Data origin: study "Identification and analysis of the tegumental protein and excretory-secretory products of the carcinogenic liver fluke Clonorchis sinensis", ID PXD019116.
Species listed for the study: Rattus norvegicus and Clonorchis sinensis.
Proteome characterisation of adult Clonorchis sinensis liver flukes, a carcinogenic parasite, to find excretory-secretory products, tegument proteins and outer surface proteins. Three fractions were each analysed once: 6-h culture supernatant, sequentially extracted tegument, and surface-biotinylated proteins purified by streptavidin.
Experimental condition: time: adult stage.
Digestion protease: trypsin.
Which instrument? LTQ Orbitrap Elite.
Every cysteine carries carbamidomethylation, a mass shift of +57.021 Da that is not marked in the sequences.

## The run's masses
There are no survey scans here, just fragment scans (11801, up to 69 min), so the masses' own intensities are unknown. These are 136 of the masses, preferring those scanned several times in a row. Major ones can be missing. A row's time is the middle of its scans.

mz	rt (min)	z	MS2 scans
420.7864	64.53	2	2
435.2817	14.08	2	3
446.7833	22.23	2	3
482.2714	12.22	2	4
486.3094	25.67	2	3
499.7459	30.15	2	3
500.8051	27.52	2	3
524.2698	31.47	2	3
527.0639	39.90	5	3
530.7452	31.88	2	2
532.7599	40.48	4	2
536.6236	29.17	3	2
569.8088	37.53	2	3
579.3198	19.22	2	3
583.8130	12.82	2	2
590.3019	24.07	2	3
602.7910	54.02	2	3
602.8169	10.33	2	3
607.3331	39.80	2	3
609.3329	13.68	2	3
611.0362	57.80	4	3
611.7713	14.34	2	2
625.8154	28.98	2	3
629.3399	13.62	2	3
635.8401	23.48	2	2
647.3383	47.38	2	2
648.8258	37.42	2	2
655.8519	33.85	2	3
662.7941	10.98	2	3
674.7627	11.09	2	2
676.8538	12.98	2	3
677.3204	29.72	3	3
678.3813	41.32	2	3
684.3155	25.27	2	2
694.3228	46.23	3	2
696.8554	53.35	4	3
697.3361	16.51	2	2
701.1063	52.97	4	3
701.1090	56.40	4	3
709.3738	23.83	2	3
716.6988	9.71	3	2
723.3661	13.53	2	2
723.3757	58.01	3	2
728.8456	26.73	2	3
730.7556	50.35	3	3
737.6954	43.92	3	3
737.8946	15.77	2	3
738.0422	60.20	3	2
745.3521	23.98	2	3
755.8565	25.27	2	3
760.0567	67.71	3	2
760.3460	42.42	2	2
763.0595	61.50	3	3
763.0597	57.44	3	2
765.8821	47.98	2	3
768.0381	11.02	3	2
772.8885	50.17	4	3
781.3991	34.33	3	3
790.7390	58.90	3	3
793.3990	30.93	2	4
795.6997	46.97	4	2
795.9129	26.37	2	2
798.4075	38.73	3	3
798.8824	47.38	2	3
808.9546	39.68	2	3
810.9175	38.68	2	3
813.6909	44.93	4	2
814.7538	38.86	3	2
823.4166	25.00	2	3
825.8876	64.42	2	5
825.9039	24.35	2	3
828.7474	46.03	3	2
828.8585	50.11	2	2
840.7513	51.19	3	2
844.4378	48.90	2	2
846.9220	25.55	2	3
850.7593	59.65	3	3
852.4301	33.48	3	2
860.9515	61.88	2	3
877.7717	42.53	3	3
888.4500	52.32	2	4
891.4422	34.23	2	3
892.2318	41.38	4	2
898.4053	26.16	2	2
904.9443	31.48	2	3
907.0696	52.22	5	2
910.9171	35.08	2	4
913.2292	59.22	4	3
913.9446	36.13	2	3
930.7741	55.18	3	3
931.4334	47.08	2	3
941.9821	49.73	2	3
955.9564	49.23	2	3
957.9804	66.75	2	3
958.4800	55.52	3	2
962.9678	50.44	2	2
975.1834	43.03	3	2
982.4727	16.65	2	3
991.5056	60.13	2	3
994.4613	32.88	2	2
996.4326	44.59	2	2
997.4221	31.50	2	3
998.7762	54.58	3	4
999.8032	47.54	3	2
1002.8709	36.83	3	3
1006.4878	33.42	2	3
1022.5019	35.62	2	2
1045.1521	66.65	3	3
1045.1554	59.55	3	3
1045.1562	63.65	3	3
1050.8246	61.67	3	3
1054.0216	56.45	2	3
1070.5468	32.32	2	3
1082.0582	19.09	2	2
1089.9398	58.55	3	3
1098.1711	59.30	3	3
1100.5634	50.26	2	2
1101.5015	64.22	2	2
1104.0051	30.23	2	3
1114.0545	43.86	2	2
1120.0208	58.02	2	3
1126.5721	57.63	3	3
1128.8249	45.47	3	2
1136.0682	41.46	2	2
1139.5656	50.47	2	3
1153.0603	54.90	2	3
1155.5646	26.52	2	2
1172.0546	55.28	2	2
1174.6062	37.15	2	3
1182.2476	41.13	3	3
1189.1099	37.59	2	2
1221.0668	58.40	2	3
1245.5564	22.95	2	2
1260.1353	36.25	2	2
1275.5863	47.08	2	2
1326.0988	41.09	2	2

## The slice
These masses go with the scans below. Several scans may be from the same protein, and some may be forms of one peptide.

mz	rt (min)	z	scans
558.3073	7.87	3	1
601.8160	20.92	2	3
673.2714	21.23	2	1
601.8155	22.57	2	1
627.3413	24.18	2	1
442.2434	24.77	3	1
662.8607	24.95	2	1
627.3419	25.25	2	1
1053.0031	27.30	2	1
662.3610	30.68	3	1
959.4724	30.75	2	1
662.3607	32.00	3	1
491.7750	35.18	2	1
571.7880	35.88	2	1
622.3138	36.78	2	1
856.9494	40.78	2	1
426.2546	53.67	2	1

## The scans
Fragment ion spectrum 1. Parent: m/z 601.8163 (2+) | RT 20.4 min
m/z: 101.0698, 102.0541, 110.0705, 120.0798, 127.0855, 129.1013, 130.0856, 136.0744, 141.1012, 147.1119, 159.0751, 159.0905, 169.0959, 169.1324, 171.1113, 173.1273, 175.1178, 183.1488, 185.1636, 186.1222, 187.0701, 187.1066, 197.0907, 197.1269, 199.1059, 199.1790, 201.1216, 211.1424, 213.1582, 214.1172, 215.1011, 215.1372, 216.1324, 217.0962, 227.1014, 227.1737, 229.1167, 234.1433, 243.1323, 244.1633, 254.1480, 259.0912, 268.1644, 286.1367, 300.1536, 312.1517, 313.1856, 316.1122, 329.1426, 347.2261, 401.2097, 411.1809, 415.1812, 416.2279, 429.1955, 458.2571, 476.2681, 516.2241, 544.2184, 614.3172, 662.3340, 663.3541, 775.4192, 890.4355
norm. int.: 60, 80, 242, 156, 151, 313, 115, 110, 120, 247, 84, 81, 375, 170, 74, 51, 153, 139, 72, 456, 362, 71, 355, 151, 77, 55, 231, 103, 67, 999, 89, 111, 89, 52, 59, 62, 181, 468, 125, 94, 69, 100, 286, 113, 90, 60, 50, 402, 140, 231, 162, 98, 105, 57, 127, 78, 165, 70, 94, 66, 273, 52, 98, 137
Candidates:
1. VNVDIGEELSK, high
From: Thioredoxin (CSKR_111176, A0A419QG92)
Ions assigned:
102.0541,imm(E)
129.1013,y1-H2O
130.0856,y1-NH3
147.1119,y1
186.1222,a2
197.0907,b2-NH3
214.1172,b2
216.1324,y2-H2O
234.1433,y2
286.1367,internal DIG
300.1536,internal IGE
313.1856,b3
316.1122,internal GEE
329.1426,internal NVD
347.2261,y3
411.1809,b4-NH3
415.1812,internal DIGE
429.1955,internal IGEE
458.2571,y4-H2O
476.2681,y4
662.3340,y6
775.4192,y7
890.4355,y8

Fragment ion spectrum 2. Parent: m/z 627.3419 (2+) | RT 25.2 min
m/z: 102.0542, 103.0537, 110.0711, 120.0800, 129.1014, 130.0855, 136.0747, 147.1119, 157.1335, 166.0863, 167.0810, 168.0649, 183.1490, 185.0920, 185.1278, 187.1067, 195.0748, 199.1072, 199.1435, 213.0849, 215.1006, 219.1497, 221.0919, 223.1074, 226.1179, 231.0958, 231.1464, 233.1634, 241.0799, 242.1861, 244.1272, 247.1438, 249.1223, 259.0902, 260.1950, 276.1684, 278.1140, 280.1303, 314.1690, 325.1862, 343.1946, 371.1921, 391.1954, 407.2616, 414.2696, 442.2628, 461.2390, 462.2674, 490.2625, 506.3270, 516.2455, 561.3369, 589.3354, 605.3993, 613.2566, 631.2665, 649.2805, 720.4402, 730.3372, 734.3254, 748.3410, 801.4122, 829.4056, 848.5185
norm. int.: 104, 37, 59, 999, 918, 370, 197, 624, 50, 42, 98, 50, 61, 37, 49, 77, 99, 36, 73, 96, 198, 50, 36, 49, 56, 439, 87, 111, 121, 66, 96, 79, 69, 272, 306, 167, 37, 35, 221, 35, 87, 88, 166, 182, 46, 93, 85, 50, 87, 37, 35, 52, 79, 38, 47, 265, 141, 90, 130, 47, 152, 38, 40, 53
Candidates:
1. EEFKDVVFLK, high
From: Thioredoxin (CSKR_111176, A0A419QG92)
Ions assigned:
102.0542,a1
120.0800,imm(F)
129.1014,y1-H2O
130.0855,y1-NH3
147.1119,y1
187.1067,internal DV-CO
199.1435,internal VV
215.1006,internal DV
219.1497,internal VF-CO
231.0958,a2
241.0799,b2-H2O
242.1861,y2-H2O
244.1272,internal KD
247.1438,internal VF
259.0902,b2
260.1950,y2
276.1684,internal FK
314.1690,internal DVV
343.1946,internal KDV
391.1954,internal FKD
407.2616,y3
442.2628,internal KDVV
461.2390,internal DVVF
490.2625,internal FKDV
506.3270,y4
516.2455,b4-H2O
605.3993,y5
631.2665,b5-H2O
649.2805,b5
730.3372,b6-H2O
748.3410,b6
829.4056,b7-H2O
848.5185,y7

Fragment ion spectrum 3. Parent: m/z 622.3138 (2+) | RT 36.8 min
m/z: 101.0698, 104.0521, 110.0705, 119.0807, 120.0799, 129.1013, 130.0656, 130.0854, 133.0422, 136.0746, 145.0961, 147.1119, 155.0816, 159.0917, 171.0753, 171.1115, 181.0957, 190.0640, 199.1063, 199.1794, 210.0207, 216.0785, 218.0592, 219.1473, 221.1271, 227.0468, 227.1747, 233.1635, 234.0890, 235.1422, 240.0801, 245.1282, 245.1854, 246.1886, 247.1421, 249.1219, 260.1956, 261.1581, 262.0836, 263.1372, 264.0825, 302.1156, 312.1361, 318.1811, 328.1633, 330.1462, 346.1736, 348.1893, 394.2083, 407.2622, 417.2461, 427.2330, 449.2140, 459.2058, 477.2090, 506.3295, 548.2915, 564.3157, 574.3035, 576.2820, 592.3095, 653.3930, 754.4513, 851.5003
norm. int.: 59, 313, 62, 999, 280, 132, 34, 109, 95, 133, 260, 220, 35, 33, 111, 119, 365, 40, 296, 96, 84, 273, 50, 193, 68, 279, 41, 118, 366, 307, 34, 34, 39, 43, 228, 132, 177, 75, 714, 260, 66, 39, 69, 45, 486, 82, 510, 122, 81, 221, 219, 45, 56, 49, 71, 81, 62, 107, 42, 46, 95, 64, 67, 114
Candidates:
1. TCMPTFVFLK, high
From: Thioredoxin (CSKR_111176, A0A419QG92)
Ions assigned:
104.0521,imm(M)
120.0799,imm(F)
129.1013,y1-H2O
130.0854,y1-NH3
133.0422,imm(C(cam))
147.1119,y1
234.0890,a2
260.1956,y2
262.0836,b2
312.1361,internal MPT-H2O
328.1633,internal PTF-H2O
330.1462,internal MPT
346.1736,internal PTF
348.1893,internal TFV
394.2083,internal FVF
407.2622,y3
417.2461,y7-H2O^2
506.3295,y4
592.3095,internal PTFVF
653.3930,y5
754.4513,y6
851.5003,y7

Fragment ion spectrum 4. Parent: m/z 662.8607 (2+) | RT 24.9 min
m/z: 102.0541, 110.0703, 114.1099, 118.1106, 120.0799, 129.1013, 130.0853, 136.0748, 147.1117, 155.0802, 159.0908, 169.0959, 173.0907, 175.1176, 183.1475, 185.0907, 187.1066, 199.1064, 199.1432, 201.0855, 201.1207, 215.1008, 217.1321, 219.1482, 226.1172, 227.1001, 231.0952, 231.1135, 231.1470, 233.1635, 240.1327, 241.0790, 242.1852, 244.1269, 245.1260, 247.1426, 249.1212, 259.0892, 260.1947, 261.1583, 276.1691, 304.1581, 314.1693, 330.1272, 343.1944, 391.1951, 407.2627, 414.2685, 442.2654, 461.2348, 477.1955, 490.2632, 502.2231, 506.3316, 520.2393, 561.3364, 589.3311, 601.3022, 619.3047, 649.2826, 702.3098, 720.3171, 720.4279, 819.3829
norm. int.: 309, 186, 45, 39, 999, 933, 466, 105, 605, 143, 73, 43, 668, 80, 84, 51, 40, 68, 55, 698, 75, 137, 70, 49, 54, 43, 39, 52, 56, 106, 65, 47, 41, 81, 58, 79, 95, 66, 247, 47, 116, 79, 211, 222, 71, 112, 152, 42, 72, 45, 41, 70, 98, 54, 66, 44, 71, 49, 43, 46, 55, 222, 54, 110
Relative to scan 2, this peptide measures about 71.04 Da heavier. The peaks in common include that scan's y1, y2, y3 and y4. Shifted by that mass: scan 2's b2 to 330.1272 (b3 here), b5 to 720.3171 (b6 here), b6 to 819.3829 (b7 here).
Candidates:
1. AEEFKDVVFLK, high
From: Thioredoxin (CSKR_111176, A0A419QG92)
Ions assigned:
102.0541,imm(E)
120.0799,imm(F)
129.1013,y1-H2O
130.0853,y1-NH3
147.1117,y1
173.0907,a2
187.1066,internal DV-CO
199.1432,internal VV
201.0855,b2
215.1008,internal DV
219.1482,internal VF-CO
231.0952,internal EE-CO
233.1635,internal FL-CO
241.0790,internal EE-H2O
242.1852,y2-H2O
244.1269,internal KD
247.1426,internal VF
259.0892,internal EE
260.1947,y2
261.1583,internal FL
276.1691,internal FK
314.1693,internal DVV
330.1272,b3
343.1944,internal KDV
391.1951,internal FKD
407.2627,y3
442.2654,internal KDVV
461.2348,internal DVVF
477.1955,b4
490.2632,internal FKDV
506.3316,y4
520.2393,internal EFKD
702.3098,b6-H2O
720.3171,b6
720.4279,y6
819.3829,b7

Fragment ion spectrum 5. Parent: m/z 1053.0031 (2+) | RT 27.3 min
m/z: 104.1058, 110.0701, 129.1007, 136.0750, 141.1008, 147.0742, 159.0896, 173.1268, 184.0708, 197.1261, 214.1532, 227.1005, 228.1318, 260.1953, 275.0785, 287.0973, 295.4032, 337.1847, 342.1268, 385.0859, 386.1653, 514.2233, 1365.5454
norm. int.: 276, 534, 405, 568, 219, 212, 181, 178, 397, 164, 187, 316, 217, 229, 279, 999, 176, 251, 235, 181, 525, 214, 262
Candidates:
1. DGNVQIIPEDSAAQEYDLK, low
From: Uncharacterized protein (CSKR_107352, A0A8T1N0C9), if the peptide is right
Ions assigned:
129.1007,y1-H2O
136.0750,imm(Y)
260.1953,y2
287.0973,b3
342.1268,internal PED
386.1653,b4
514.2233,b5

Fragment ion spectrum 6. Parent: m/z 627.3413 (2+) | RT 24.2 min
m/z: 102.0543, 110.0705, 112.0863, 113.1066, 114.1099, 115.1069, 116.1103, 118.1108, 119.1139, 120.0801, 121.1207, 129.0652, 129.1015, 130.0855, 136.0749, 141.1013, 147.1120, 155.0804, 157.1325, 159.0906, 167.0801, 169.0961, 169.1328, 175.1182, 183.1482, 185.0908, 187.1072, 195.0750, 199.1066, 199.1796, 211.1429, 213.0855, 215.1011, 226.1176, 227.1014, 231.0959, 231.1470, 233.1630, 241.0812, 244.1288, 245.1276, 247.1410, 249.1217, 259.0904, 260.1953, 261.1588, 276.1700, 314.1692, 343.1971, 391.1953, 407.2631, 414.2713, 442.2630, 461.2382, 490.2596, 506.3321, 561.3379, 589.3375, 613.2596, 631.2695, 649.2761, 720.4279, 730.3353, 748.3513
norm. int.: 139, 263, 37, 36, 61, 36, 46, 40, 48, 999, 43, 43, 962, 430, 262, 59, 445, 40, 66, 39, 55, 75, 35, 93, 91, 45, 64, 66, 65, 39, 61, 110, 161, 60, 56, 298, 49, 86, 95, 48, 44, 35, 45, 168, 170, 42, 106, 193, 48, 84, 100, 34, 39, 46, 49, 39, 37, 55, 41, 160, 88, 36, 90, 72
Same precursor as scan 2. The peaks in common include that scan's b2, b5, b6, y1, y2, y3 and y4.
Candidates:
1. EEFKDVVFLK, high
From: Thioredoxin (CSKR_111176, A0A419QG92)
Ions assigned:
102.0543,a1
120.0801,imm(F)
129.1015,y1-H2O
130.0855,y1-NH3
147.1120,y1
187.1072,internal DV-CO
215.1011,internal DV
231.0959,a2
233.1630,internal FL-CO
241.0812,b2-H2O
244.1288,internal KD
247.1410,internal VF
259.0904,b2
260.1953,y2
261.1588,internal FL
276.1700,internal FK
314.1692,internal DVV
343.1971,internal KDV
391.1953,internal FKD
407.2631,y3
442.2630,internal KDVV
461.2382,internal DVVF
490.2596,internal FKDV
506.3321,y4
631.2695,b5-H2O
649.2761,b5
720.4279,y6
730.3353,b6-H2O
748.3513,b6

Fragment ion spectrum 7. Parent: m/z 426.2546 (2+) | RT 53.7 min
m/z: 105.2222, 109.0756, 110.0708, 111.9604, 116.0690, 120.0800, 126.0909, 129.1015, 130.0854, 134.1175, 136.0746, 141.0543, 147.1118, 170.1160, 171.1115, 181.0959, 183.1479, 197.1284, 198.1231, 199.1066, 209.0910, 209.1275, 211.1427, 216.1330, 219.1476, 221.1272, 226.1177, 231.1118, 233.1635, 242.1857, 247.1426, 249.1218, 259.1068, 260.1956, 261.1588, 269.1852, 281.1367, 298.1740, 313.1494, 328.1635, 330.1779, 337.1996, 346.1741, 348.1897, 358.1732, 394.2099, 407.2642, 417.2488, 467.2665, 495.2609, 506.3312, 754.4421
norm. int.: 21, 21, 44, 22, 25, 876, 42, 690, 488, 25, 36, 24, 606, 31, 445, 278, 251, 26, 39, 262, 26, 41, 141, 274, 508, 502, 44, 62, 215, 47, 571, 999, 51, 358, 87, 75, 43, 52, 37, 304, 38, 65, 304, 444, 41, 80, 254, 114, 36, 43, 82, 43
Compared with scan 3, the neutral mass is about 392.12 Da lighter. Recurring here: scan 3's y1, y2, y3, y4 and y6.
Candidates:
1. PTFVFLK, high
From: Thioredoxin (CSKR_111176, A0A419QG92)
Ions assigned:
120.0800,imm(F)
129.1015,y1-H2O
130.0854,y1-NH3
147.1118,y1
171.1115,a2
181.0959,b2-H2O
199.1066,b2
219.1476,internal FV-CO
221.1272,internal TF-CO
231.1118,internal TF-H2O
233.1635,internal FL-CO
242.1857,y2-H2O
247.1426,internal FV
249.1218,internal TF
260.1956,y2
261.1588,internal FL
328.1635,b3-H2O
330.1779,internal TFV-H2O
346.1741,b3
348.1897,internal TFV
394.2099,internal FVF
407.2642,y3
417.2488,precursor-H2O^2
495.2609,internal TFVF
506.3312,y4
754.4421,y6

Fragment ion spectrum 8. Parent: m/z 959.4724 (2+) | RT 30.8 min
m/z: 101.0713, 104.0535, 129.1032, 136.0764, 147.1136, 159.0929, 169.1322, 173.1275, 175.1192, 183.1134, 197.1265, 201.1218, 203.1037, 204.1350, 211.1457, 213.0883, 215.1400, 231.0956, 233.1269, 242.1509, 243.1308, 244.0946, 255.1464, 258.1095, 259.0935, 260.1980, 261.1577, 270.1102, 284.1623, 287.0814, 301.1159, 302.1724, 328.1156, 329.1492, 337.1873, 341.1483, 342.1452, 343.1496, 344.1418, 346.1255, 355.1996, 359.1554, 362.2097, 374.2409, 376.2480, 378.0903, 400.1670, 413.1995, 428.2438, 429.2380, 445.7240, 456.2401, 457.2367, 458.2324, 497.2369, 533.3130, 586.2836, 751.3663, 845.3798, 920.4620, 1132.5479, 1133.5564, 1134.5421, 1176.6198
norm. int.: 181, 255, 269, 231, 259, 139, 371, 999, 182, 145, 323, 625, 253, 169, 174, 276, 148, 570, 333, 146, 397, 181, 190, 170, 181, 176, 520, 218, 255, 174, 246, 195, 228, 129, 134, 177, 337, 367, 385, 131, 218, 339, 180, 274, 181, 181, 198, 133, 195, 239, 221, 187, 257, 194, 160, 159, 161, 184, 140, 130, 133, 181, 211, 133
Candidates:
1. TVTEQLNPDGIGCCLLK, fairly high
From: Uncharacterized protein (CSKR_107352, A0A8T1N0C9)
Ions assigned:
101.0713,imm(Q)
129.1032,y1-H2O
147.1136,y1
173.1275,a2
183.1134,b2-H2O
201.1218,b2
260.1980,y2
270.1102,internal PDG
284.1623,b3-H2O
302.1724,b3
341.1483,internal TEQ-H2O
359.1554,internal TEQ
378.0903,internal GCC
413.1995,b4-H2O
533.3130,y4
920.4620,y8
1132.5479,y10
1133.5564,y10 13C

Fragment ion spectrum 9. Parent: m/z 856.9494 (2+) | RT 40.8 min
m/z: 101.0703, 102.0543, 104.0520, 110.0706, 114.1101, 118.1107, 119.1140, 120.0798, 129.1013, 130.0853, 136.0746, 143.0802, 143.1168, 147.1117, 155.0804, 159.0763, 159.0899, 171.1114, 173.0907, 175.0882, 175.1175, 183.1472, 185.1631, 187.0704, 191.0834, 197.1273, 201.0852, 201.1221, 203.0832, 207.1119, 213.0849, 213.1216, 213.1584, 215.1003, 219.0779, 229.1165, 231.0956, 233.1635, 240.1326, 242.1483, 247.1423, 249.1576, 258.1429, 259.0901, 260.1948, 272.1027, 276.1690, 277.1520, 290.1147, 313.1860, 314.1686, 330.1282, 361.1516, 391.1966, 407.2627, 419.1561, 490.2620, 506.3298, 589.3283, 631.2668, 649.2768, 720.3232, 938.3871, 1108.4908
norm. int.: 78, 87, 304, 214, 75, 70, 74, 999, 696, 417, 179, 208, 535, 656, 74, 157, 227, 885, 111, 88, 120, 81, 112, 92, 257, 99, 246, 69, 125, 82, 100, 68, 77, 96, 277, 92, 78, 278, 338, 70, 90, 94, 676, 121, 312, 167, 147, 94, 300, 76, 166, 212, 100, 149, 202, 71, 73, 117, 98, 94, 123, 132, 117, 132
Compared with scan 4, this peptide measures about 388.18 Da heavier. Shared peaks include that scan's y1, y2, y3 and y4. Shifted by that mass: scan 4's b6 to 1108.4908 (b10 here).
Candidates:
1. VASMAEEFKDVVFLK, high
From: Thioredoxin (CSKR_111176, A0A419QG92)
Ions assigned:
102.0543,imm(E)
104.0520,imm(M)
120.0798,imm(F)
129.1013,y1-H2O
130.0853,y1-NH3
143.1168,a2
147.1117,y1
159.0763,internal AS
171.1114,b2
173.0907,internal AE-CO
175.0882,internal MA-CO
191.0834,internal SM-CO
201.0852,internal AE
203.0832,internal MA
215.1003,internal DV
219.0779,internal SM
231.0956,internal EE-CO
240.1326,b3-H2O
247.1423,internal VF
258.1429,b3
259.0901,internal EE
260.1948,y2
272.1027,internal ASM-H2O
276.1690,internal FK
290.1147,internal ASM
314.1686,internal DVV
330.1282,internal AEE
361.1516,internal ASMA
391.1966,internal FKD
407.2627,y3
419.1561,internal SMAE
490.2620,internal FKDV
506.3298,y4
1108.4908,b10

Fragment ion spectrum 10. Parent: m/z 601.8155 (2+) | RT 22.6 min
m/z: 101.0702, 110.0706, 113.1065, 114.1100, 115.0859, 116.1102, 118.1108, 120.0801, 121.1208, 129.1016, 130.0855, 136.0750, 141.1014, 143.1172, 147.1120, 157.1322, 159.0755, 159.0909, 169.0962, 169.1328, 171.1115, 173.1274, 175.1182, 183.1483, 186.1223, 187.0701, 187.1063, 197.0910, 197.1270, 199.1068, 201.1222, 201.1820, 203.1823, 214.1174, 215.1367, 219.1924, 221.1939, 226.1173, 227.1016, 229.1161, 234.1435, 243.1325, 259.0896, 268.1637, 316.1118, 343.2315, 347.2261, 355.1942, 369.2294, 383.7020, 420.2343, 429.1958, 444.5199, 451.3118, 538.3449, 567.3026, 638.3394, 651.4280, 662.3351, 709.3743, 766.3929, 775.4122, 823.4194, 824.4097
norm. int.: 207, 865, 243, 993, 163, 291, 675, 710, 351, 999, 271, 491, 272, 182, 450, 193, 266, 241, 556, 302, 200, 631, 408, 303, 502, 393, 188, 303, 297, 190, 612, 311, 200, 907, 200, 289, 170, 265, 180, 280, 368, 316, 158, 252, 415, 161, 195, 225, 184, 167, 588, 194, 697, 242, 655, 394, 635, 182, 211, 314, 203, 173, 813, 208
Same precursor as scan 1, but 2 min later. Shared peaks include scan 1's b2, y1, y2, y3, y6 and y7.
Candidates:
1. VNVDIGEELSK, fairly high
From: Thioredoxin (CSKR_111176, A0A419QG92)
Ions assigned:
129.1016,y1-H2O
130.0855,y1-NH3
147.1120,y1
186.1223,a2
197.0910,b2-NH3
214.1174,b2
234.1435,y2
347.2261,y3
662.3351,y6
775.4122,y7

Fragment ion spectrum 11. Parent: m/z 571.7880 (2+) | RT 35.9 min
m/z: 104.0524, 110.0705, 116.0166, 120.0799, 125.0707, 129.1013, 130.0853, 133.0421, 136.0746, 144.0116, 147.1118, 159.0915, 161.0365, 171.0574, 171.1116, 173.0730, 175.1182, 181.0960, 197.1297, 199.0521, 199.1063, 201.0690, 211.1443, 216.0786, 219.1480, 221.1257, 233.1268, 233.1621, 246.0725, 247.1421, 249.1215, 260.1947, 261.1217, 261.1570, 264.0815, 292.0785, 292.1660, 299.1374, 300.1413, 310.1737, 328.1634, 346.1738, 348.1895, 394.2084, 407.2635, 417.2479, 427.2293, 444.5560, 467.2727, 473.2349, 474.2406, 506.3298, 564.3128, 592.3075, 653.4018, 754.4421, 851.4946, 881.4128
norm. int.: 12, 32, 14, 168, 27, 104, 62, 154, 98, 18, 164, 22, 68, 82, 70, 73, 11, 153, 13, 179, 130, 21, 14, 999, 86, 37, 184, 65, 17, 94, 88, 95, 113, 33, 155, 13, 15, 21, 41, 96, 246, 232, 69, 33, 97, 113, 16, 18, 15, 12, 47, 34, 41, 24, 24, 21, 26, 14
Against scan 3, the neutral mass is about 101.05 Da lighter. Recurring here: scan 3's y1, y2, y3, y4, y5, y6 and y7.
Candidates:
1. CMPTFVFLK, high
From: Thioredoxin (CSKR_111176, A0A419QG92)
Ions assigned:
104.0524,imm(M)
120.0799,imm(F)
129.1013,y1-H2O
130.0853,y1-NH3
133.0421,a1
147.1118,y1
260.1947,y2
264.0815,a2
292.0785,b2
328.1634,internal PTF-H2O
346.1738,internal PTF
348.1895,internal TFV
394.2084,internal FVF
407.2635,y3
417.2479,y7-H2O^2
506.3298,y4
592.3075,internal PTFVF
653.4018,y5
754.4421,y6
851.4946,y7

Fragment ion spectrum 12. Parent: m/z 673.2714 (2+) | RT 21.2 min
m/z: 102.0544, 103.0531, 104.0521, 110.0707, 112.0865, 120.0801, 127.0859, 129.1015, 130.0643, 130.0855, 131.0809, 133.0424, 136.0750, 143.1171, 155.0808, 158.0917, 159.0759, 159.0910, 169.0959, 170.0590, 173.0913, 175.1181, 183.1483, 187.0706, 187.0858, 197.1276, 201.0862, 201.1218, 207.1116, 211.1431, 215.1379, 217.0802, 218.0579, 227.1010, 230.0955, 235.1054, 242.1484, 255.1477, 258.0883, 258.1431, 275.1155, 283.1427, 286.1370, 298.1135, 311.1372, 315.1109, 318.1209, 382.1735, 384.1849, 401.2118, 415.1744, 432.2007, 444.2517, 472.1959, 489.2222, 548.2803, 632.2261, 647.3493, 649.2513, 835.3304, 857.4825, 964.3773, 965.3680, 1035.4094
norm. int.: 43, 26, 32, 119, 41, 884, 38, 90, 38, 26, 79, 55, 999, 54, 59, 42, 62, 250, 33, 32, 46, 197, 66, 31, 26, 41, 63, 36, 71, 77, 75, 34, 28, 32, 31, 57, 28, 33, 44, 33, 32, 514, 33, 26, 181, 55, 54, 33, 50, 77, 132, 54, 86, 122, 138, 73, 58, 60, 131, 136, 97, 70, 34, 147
Candidates:
1. FYAEWCGPCR, high
From: Thioredoxin (CSKR_111176, A0A419QG92)
Ions assigned:
102.0544,imm(E)
112.0865,imm(R-NH3)
120.0801,imm(F)
127.0859,internal GP-CO
133.0424,imm(C(cam))
136.0750,imm(Y)
155.0808,internal GP
158.0917,y1-NH3
159.0910,imm(W)
173.0913,internal AE-CO
175.1181,y1
201.0862,internal AE
207.1116,internal YA-CO
218.0579,internal CG
230.0955,internal PC-CO
235.1054,internal YA
258.0883,internal PC
283.1427,a2
311.1372,b2
315.1109,internal CGP
318.1209,y2-NH3
382.1735,b3
415.1744,y3-NH3
432.2007,y3
472.1959,y4-NH3
489.2222,y4
632.2261,y5-NH3
649.2513,y5
835.3304,y6
964.3773,y7
1035.4094,y8

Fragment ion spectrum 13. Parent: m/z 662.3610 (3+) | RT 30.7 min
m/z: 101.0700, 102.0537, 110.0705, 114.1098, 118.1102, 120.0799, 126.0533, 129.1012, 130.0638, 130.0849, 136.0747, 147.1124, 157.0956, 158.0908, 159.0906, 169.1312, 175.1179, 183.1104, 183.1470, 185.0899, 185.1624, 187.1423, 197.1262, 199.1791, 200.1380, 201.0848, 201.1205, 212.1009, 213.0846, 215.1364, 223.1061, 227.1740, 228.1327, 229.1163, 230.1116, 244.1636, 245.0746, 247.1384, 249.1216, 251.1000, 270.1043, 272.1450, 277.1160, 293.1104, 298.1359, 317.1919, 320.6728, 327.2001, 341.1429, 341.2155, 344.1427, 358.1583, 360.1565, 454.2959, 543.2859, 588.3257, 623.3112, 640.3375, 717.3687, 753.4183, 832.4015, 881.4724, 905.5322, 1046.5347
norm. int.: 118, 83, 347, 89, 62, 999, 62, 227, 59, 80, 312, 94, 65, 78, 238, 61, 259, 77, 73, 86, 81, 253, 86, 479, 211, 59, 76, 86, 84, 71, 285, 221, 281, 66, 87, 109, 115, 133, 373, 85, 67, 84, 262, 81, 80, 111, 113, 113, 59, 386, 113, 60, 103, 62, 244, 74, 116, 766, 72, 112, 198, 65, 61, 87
Candidates:
1. LINIVYEGTTQLPPEAAR, high
From: Myophilin (CSKR_111151, A0A8T1MXR2)
Ions assigned:
101.0700,imm(Q)
102.0537,imm(E)
136.0747,imm(Y)
158.0908,y1-NH3
175.1179,y1
199.1791,a2
227.1740,b2
272.1450,y5^2
298.1359,internal PEA
317.1919,y3
320.6728,y6^2
327.2001,internal NIV
341.2155,b3
454.2959,b4
543.2859,y5
623.3112,y6-NH3
640.3375,y6
753.4183,y7
881.4724,y8

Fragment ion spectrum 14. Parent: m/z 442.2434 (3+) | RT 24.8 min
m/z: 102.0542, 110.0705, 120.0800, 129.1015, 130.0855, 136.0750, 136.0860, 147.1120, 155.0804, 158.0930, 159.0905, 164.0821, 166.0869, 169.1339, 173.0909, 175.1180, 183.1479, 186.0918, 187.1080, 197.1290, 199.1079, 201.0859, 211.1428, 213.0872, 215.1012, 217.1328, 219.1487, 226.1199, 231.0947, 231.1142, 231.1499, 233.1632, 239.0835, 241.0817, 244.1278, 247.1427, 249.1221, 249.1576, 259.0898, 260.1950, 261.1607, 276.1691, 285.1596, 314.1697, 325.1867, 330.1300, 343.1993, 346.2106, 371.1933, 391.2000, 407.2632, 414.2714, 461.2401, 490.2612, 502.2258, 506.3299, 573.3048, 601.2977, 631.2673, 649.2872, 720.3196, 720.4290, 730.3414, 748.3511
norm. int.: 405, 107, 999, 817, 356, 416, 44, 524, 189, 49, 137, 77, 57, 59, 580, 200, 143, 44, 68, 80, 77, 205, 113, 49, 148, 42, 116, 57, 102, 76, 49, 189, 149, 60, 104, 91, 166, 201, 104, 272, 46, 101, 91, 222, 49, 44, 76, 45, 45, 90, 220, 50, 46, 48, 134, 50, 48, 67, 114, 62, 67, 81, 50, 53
The same neutral mass as scan 4, in a different charge state and at about the same time. The peaks in common include scan 4's b2, b3, b6, y1, y2, y3, y4 and y6.
Candidates:
1. AEEFKDVVFLK, high
From: Thioredoxin (CSKR_111176, A0A419QG92)
Ions assigned:
102.0542,imm(E)
120.0800,imm(F)
129.1015,y1-H2O
130.0855,y1-NH3
147.1120,y1
173.0909,a2
201.0859,b2
260.1950,y2
314.1697,internal DVV
330.1300,b3
346.2106,internal VVF
407.2632,y3
461.2401,internal DVVF
490.2612,internal FKDV
506.3299,y4
720.3196,b6
720.4290,y6

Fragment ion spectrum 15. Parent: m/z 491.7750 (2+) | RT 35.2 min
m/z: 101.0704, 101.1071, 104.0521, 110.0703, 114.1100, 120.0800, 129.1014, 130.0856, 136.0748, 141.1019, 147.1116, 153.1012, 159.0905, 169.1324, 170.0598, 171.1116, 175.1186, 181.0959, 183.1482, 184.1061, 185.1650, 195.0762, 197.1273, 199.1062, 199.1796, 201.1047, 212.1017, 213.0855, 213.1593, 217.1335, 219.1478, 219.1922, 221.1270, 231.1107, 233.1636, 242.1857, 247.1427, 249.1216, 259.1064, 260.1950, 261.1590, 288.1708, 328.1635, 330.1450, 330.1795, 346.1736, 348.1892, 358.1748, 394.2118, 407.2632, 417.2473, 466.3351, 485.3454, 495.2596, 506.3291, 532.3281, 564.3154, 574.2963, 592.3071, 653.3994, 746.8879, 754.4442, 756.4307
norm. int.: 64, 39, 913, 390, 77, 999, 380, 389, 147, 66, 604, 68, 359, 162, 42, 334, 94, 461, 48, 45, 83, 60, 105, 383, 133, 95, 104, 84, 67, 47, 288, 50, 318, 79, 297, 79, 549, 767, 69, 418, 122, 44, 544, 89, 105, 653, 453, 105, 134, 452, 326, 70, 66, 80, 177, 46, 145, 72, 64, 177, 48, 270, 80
Relative to scan 7, this peptide measures about 131.04 Da heavier. Shared peaks include that scan's y1, y2, y3, y4 and y6. Shifted by that mass: scan 7's b2 to 330.1450 (b3 here).
Candidates:
1. MPTFVFLK, high
From: Thioredoxin (CSKR_111176, A0A419QG92)
Ions assigned:
101.1071,imm(K)
104.0521,imm(M)
120.0800,imm(F)
129.1014,y1-H2O
130.0856,y1-NH3
147.1116,y1
201.1047,a2
242.1857,y2-H2O
260.1950,y2
328.1635,internal PTF-H2O
330.1450,b3
330.1795,internal TFV-H2O
346.1736,internal PTF
348.1892,internal TFV
394.2118,internal FVF
407.2632,y3
417.2473,y7-H2O^2
495.2596,internal TFVF
506.3291,y4
592.3071,internal PTFVF
653.3994,y5
754.4442,y6

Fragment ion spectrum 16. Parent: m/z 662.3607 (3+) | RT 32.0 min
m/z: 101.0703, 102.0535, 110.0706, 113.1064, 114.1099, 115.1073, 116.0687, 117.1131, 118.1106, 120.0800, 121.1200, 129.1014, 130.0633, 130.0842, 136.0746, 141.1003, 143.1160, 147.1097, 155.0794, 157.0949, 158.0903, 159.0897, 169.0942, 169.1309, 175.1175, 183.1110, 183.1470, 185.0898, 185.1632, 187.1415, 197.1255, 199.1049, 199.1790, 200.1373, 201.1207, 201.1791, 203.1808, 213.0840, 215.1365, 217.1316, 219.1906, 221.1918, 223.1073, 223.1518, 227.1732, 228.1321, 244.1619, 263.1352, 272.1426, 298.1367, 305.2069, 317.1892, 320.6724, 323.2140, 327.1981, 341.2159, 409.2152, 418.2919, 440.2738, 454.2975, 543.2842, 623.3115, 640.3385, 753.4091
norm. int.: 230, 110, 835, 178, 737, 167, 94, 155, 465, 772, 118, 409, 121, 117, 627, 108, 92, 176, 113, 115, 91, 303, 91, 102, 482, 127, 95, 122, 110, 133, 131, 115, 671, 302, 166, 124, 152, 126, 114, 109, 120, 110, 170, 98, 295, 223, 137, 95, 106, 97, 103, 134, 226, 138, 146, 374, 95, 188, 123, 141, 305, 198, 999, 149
Same precursor as scan 13. Shared peaks include scan 13's b4, y1, y3, y5, y5^2, y6, y6^2 and y7.
Candidates:
1. LINIVYEGTTQLPPEAAR, fairly high
From: Myophilin (CSKR_111151, A0A8T1MXR2)
Ions assigned:
101.0703,imm(Q)
102.0535,imm(E)
136.0746,imm(Y)
158.0903,y1-NH3
175.1175,y1
199.1790,a2
227.1732,b2
263.1352,y5-H2O^2
272.1426,y5^2
298.1367,internal PEA
317.1892,y3
320.6724,y6^2
327.1981,internal NIV
341.2159,b3
454.2975,b4
543.2842,y5
623.3115,y6-NH3
640.3385,y6
753.4091,y7

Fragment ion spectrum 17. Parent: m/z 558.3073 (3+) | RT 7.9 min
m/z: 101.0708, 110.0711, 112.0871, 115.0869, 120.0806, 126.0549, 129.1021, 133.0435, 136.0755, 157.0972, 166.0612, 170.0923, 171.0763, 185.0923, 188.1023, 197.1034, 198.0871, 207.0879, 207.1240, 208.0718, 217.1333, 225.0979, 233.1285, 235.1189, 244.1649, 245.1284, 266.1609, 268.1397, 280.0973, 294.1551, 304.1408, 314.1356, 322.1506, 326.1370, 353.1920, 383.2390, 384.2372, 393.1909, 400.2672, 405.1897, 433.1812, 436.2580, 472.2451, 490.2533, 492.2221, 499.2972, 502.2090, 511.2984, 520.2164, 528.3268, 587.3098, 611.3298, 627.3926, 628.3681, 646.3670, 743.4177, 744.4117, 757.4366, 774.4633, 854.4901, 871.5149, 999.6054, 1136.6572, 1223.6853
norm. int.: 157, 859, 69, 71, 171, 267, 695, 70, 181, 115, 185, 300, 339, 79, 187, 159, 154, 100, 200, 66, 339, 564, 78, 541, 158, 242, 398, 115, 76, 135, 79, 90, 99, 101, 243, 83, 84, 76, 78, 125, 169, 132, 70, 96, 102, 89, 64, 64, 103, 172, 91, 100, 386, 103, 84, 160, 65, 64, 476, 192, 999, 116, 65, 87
Candidates: none found

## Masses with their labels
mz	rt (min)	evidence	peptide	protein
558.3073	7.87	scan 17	no label	-
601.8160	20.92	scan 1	VNVDIGEELSK	Thioredoxin (A0A419QG92)
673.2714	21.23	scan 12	FYAEWCGPCR	Thioredoxin (A0A419QG92)
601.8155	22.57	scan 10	VNVDIGEELSK	Thioredoxin (A0A419QG92)
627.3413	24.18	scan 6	EEFKDVVFLK	Thioredoxin (A0A419QG92)
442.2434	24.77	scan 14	AEEFKDVVFLK	Thioredoxin (A0A419QG92)
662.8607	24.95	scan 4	AEEFKDVVFLK	Thioredoxin (A0A419QG92)
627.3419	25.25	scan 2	EEFKDVVFLK	Thioredoxin (A0A419QG92)
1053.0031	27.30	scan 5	DGNVQIIPEDSAAQEYDLK (uncertain)	Uncharacterized protein (A0A8T1N0C9), if the peptide is right
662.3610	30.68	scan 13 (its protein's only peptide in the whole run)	LINIVYEGTTQLPPEAAR	Myophilin (A0A8T1MXR2) (rests on one peptide)
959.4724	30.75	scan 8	TVTEQLNPDGIGCCLLK	Uncharacterized protein (A0A8T1N0C9)
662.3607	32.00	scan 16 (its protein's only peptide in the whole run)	LINIVYEGTTQLPPEAAR	Myophilin (A0A8T1MXR2) (rests on one peptide)
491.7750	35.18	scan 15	MPTFVFLK	Thioredoxin (A0A419QG92)
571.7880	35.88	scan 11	CMPTFVFLK	Thioredoxin (A0A419QG92)
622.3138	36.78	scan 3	TCMPTFVFLK	Thioredoxin (A0A419QG92)
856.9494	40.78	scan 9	VASMAEEFKDVVFLK	Thioredoxin (A0A419QG92)
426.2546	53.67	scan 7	PTFVFLK	Thioredoxin (A0A419QG92)

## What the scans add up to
- Scans 1, 2, 3, 4, 6, 7, 9, 10, 11, 12, 14 and 15: 9 peptides of Thioredoxin (CSKR_111176, A0A419QG92). These scans cover residues 27-36, 42-67 and 72-81 of its 105 residues.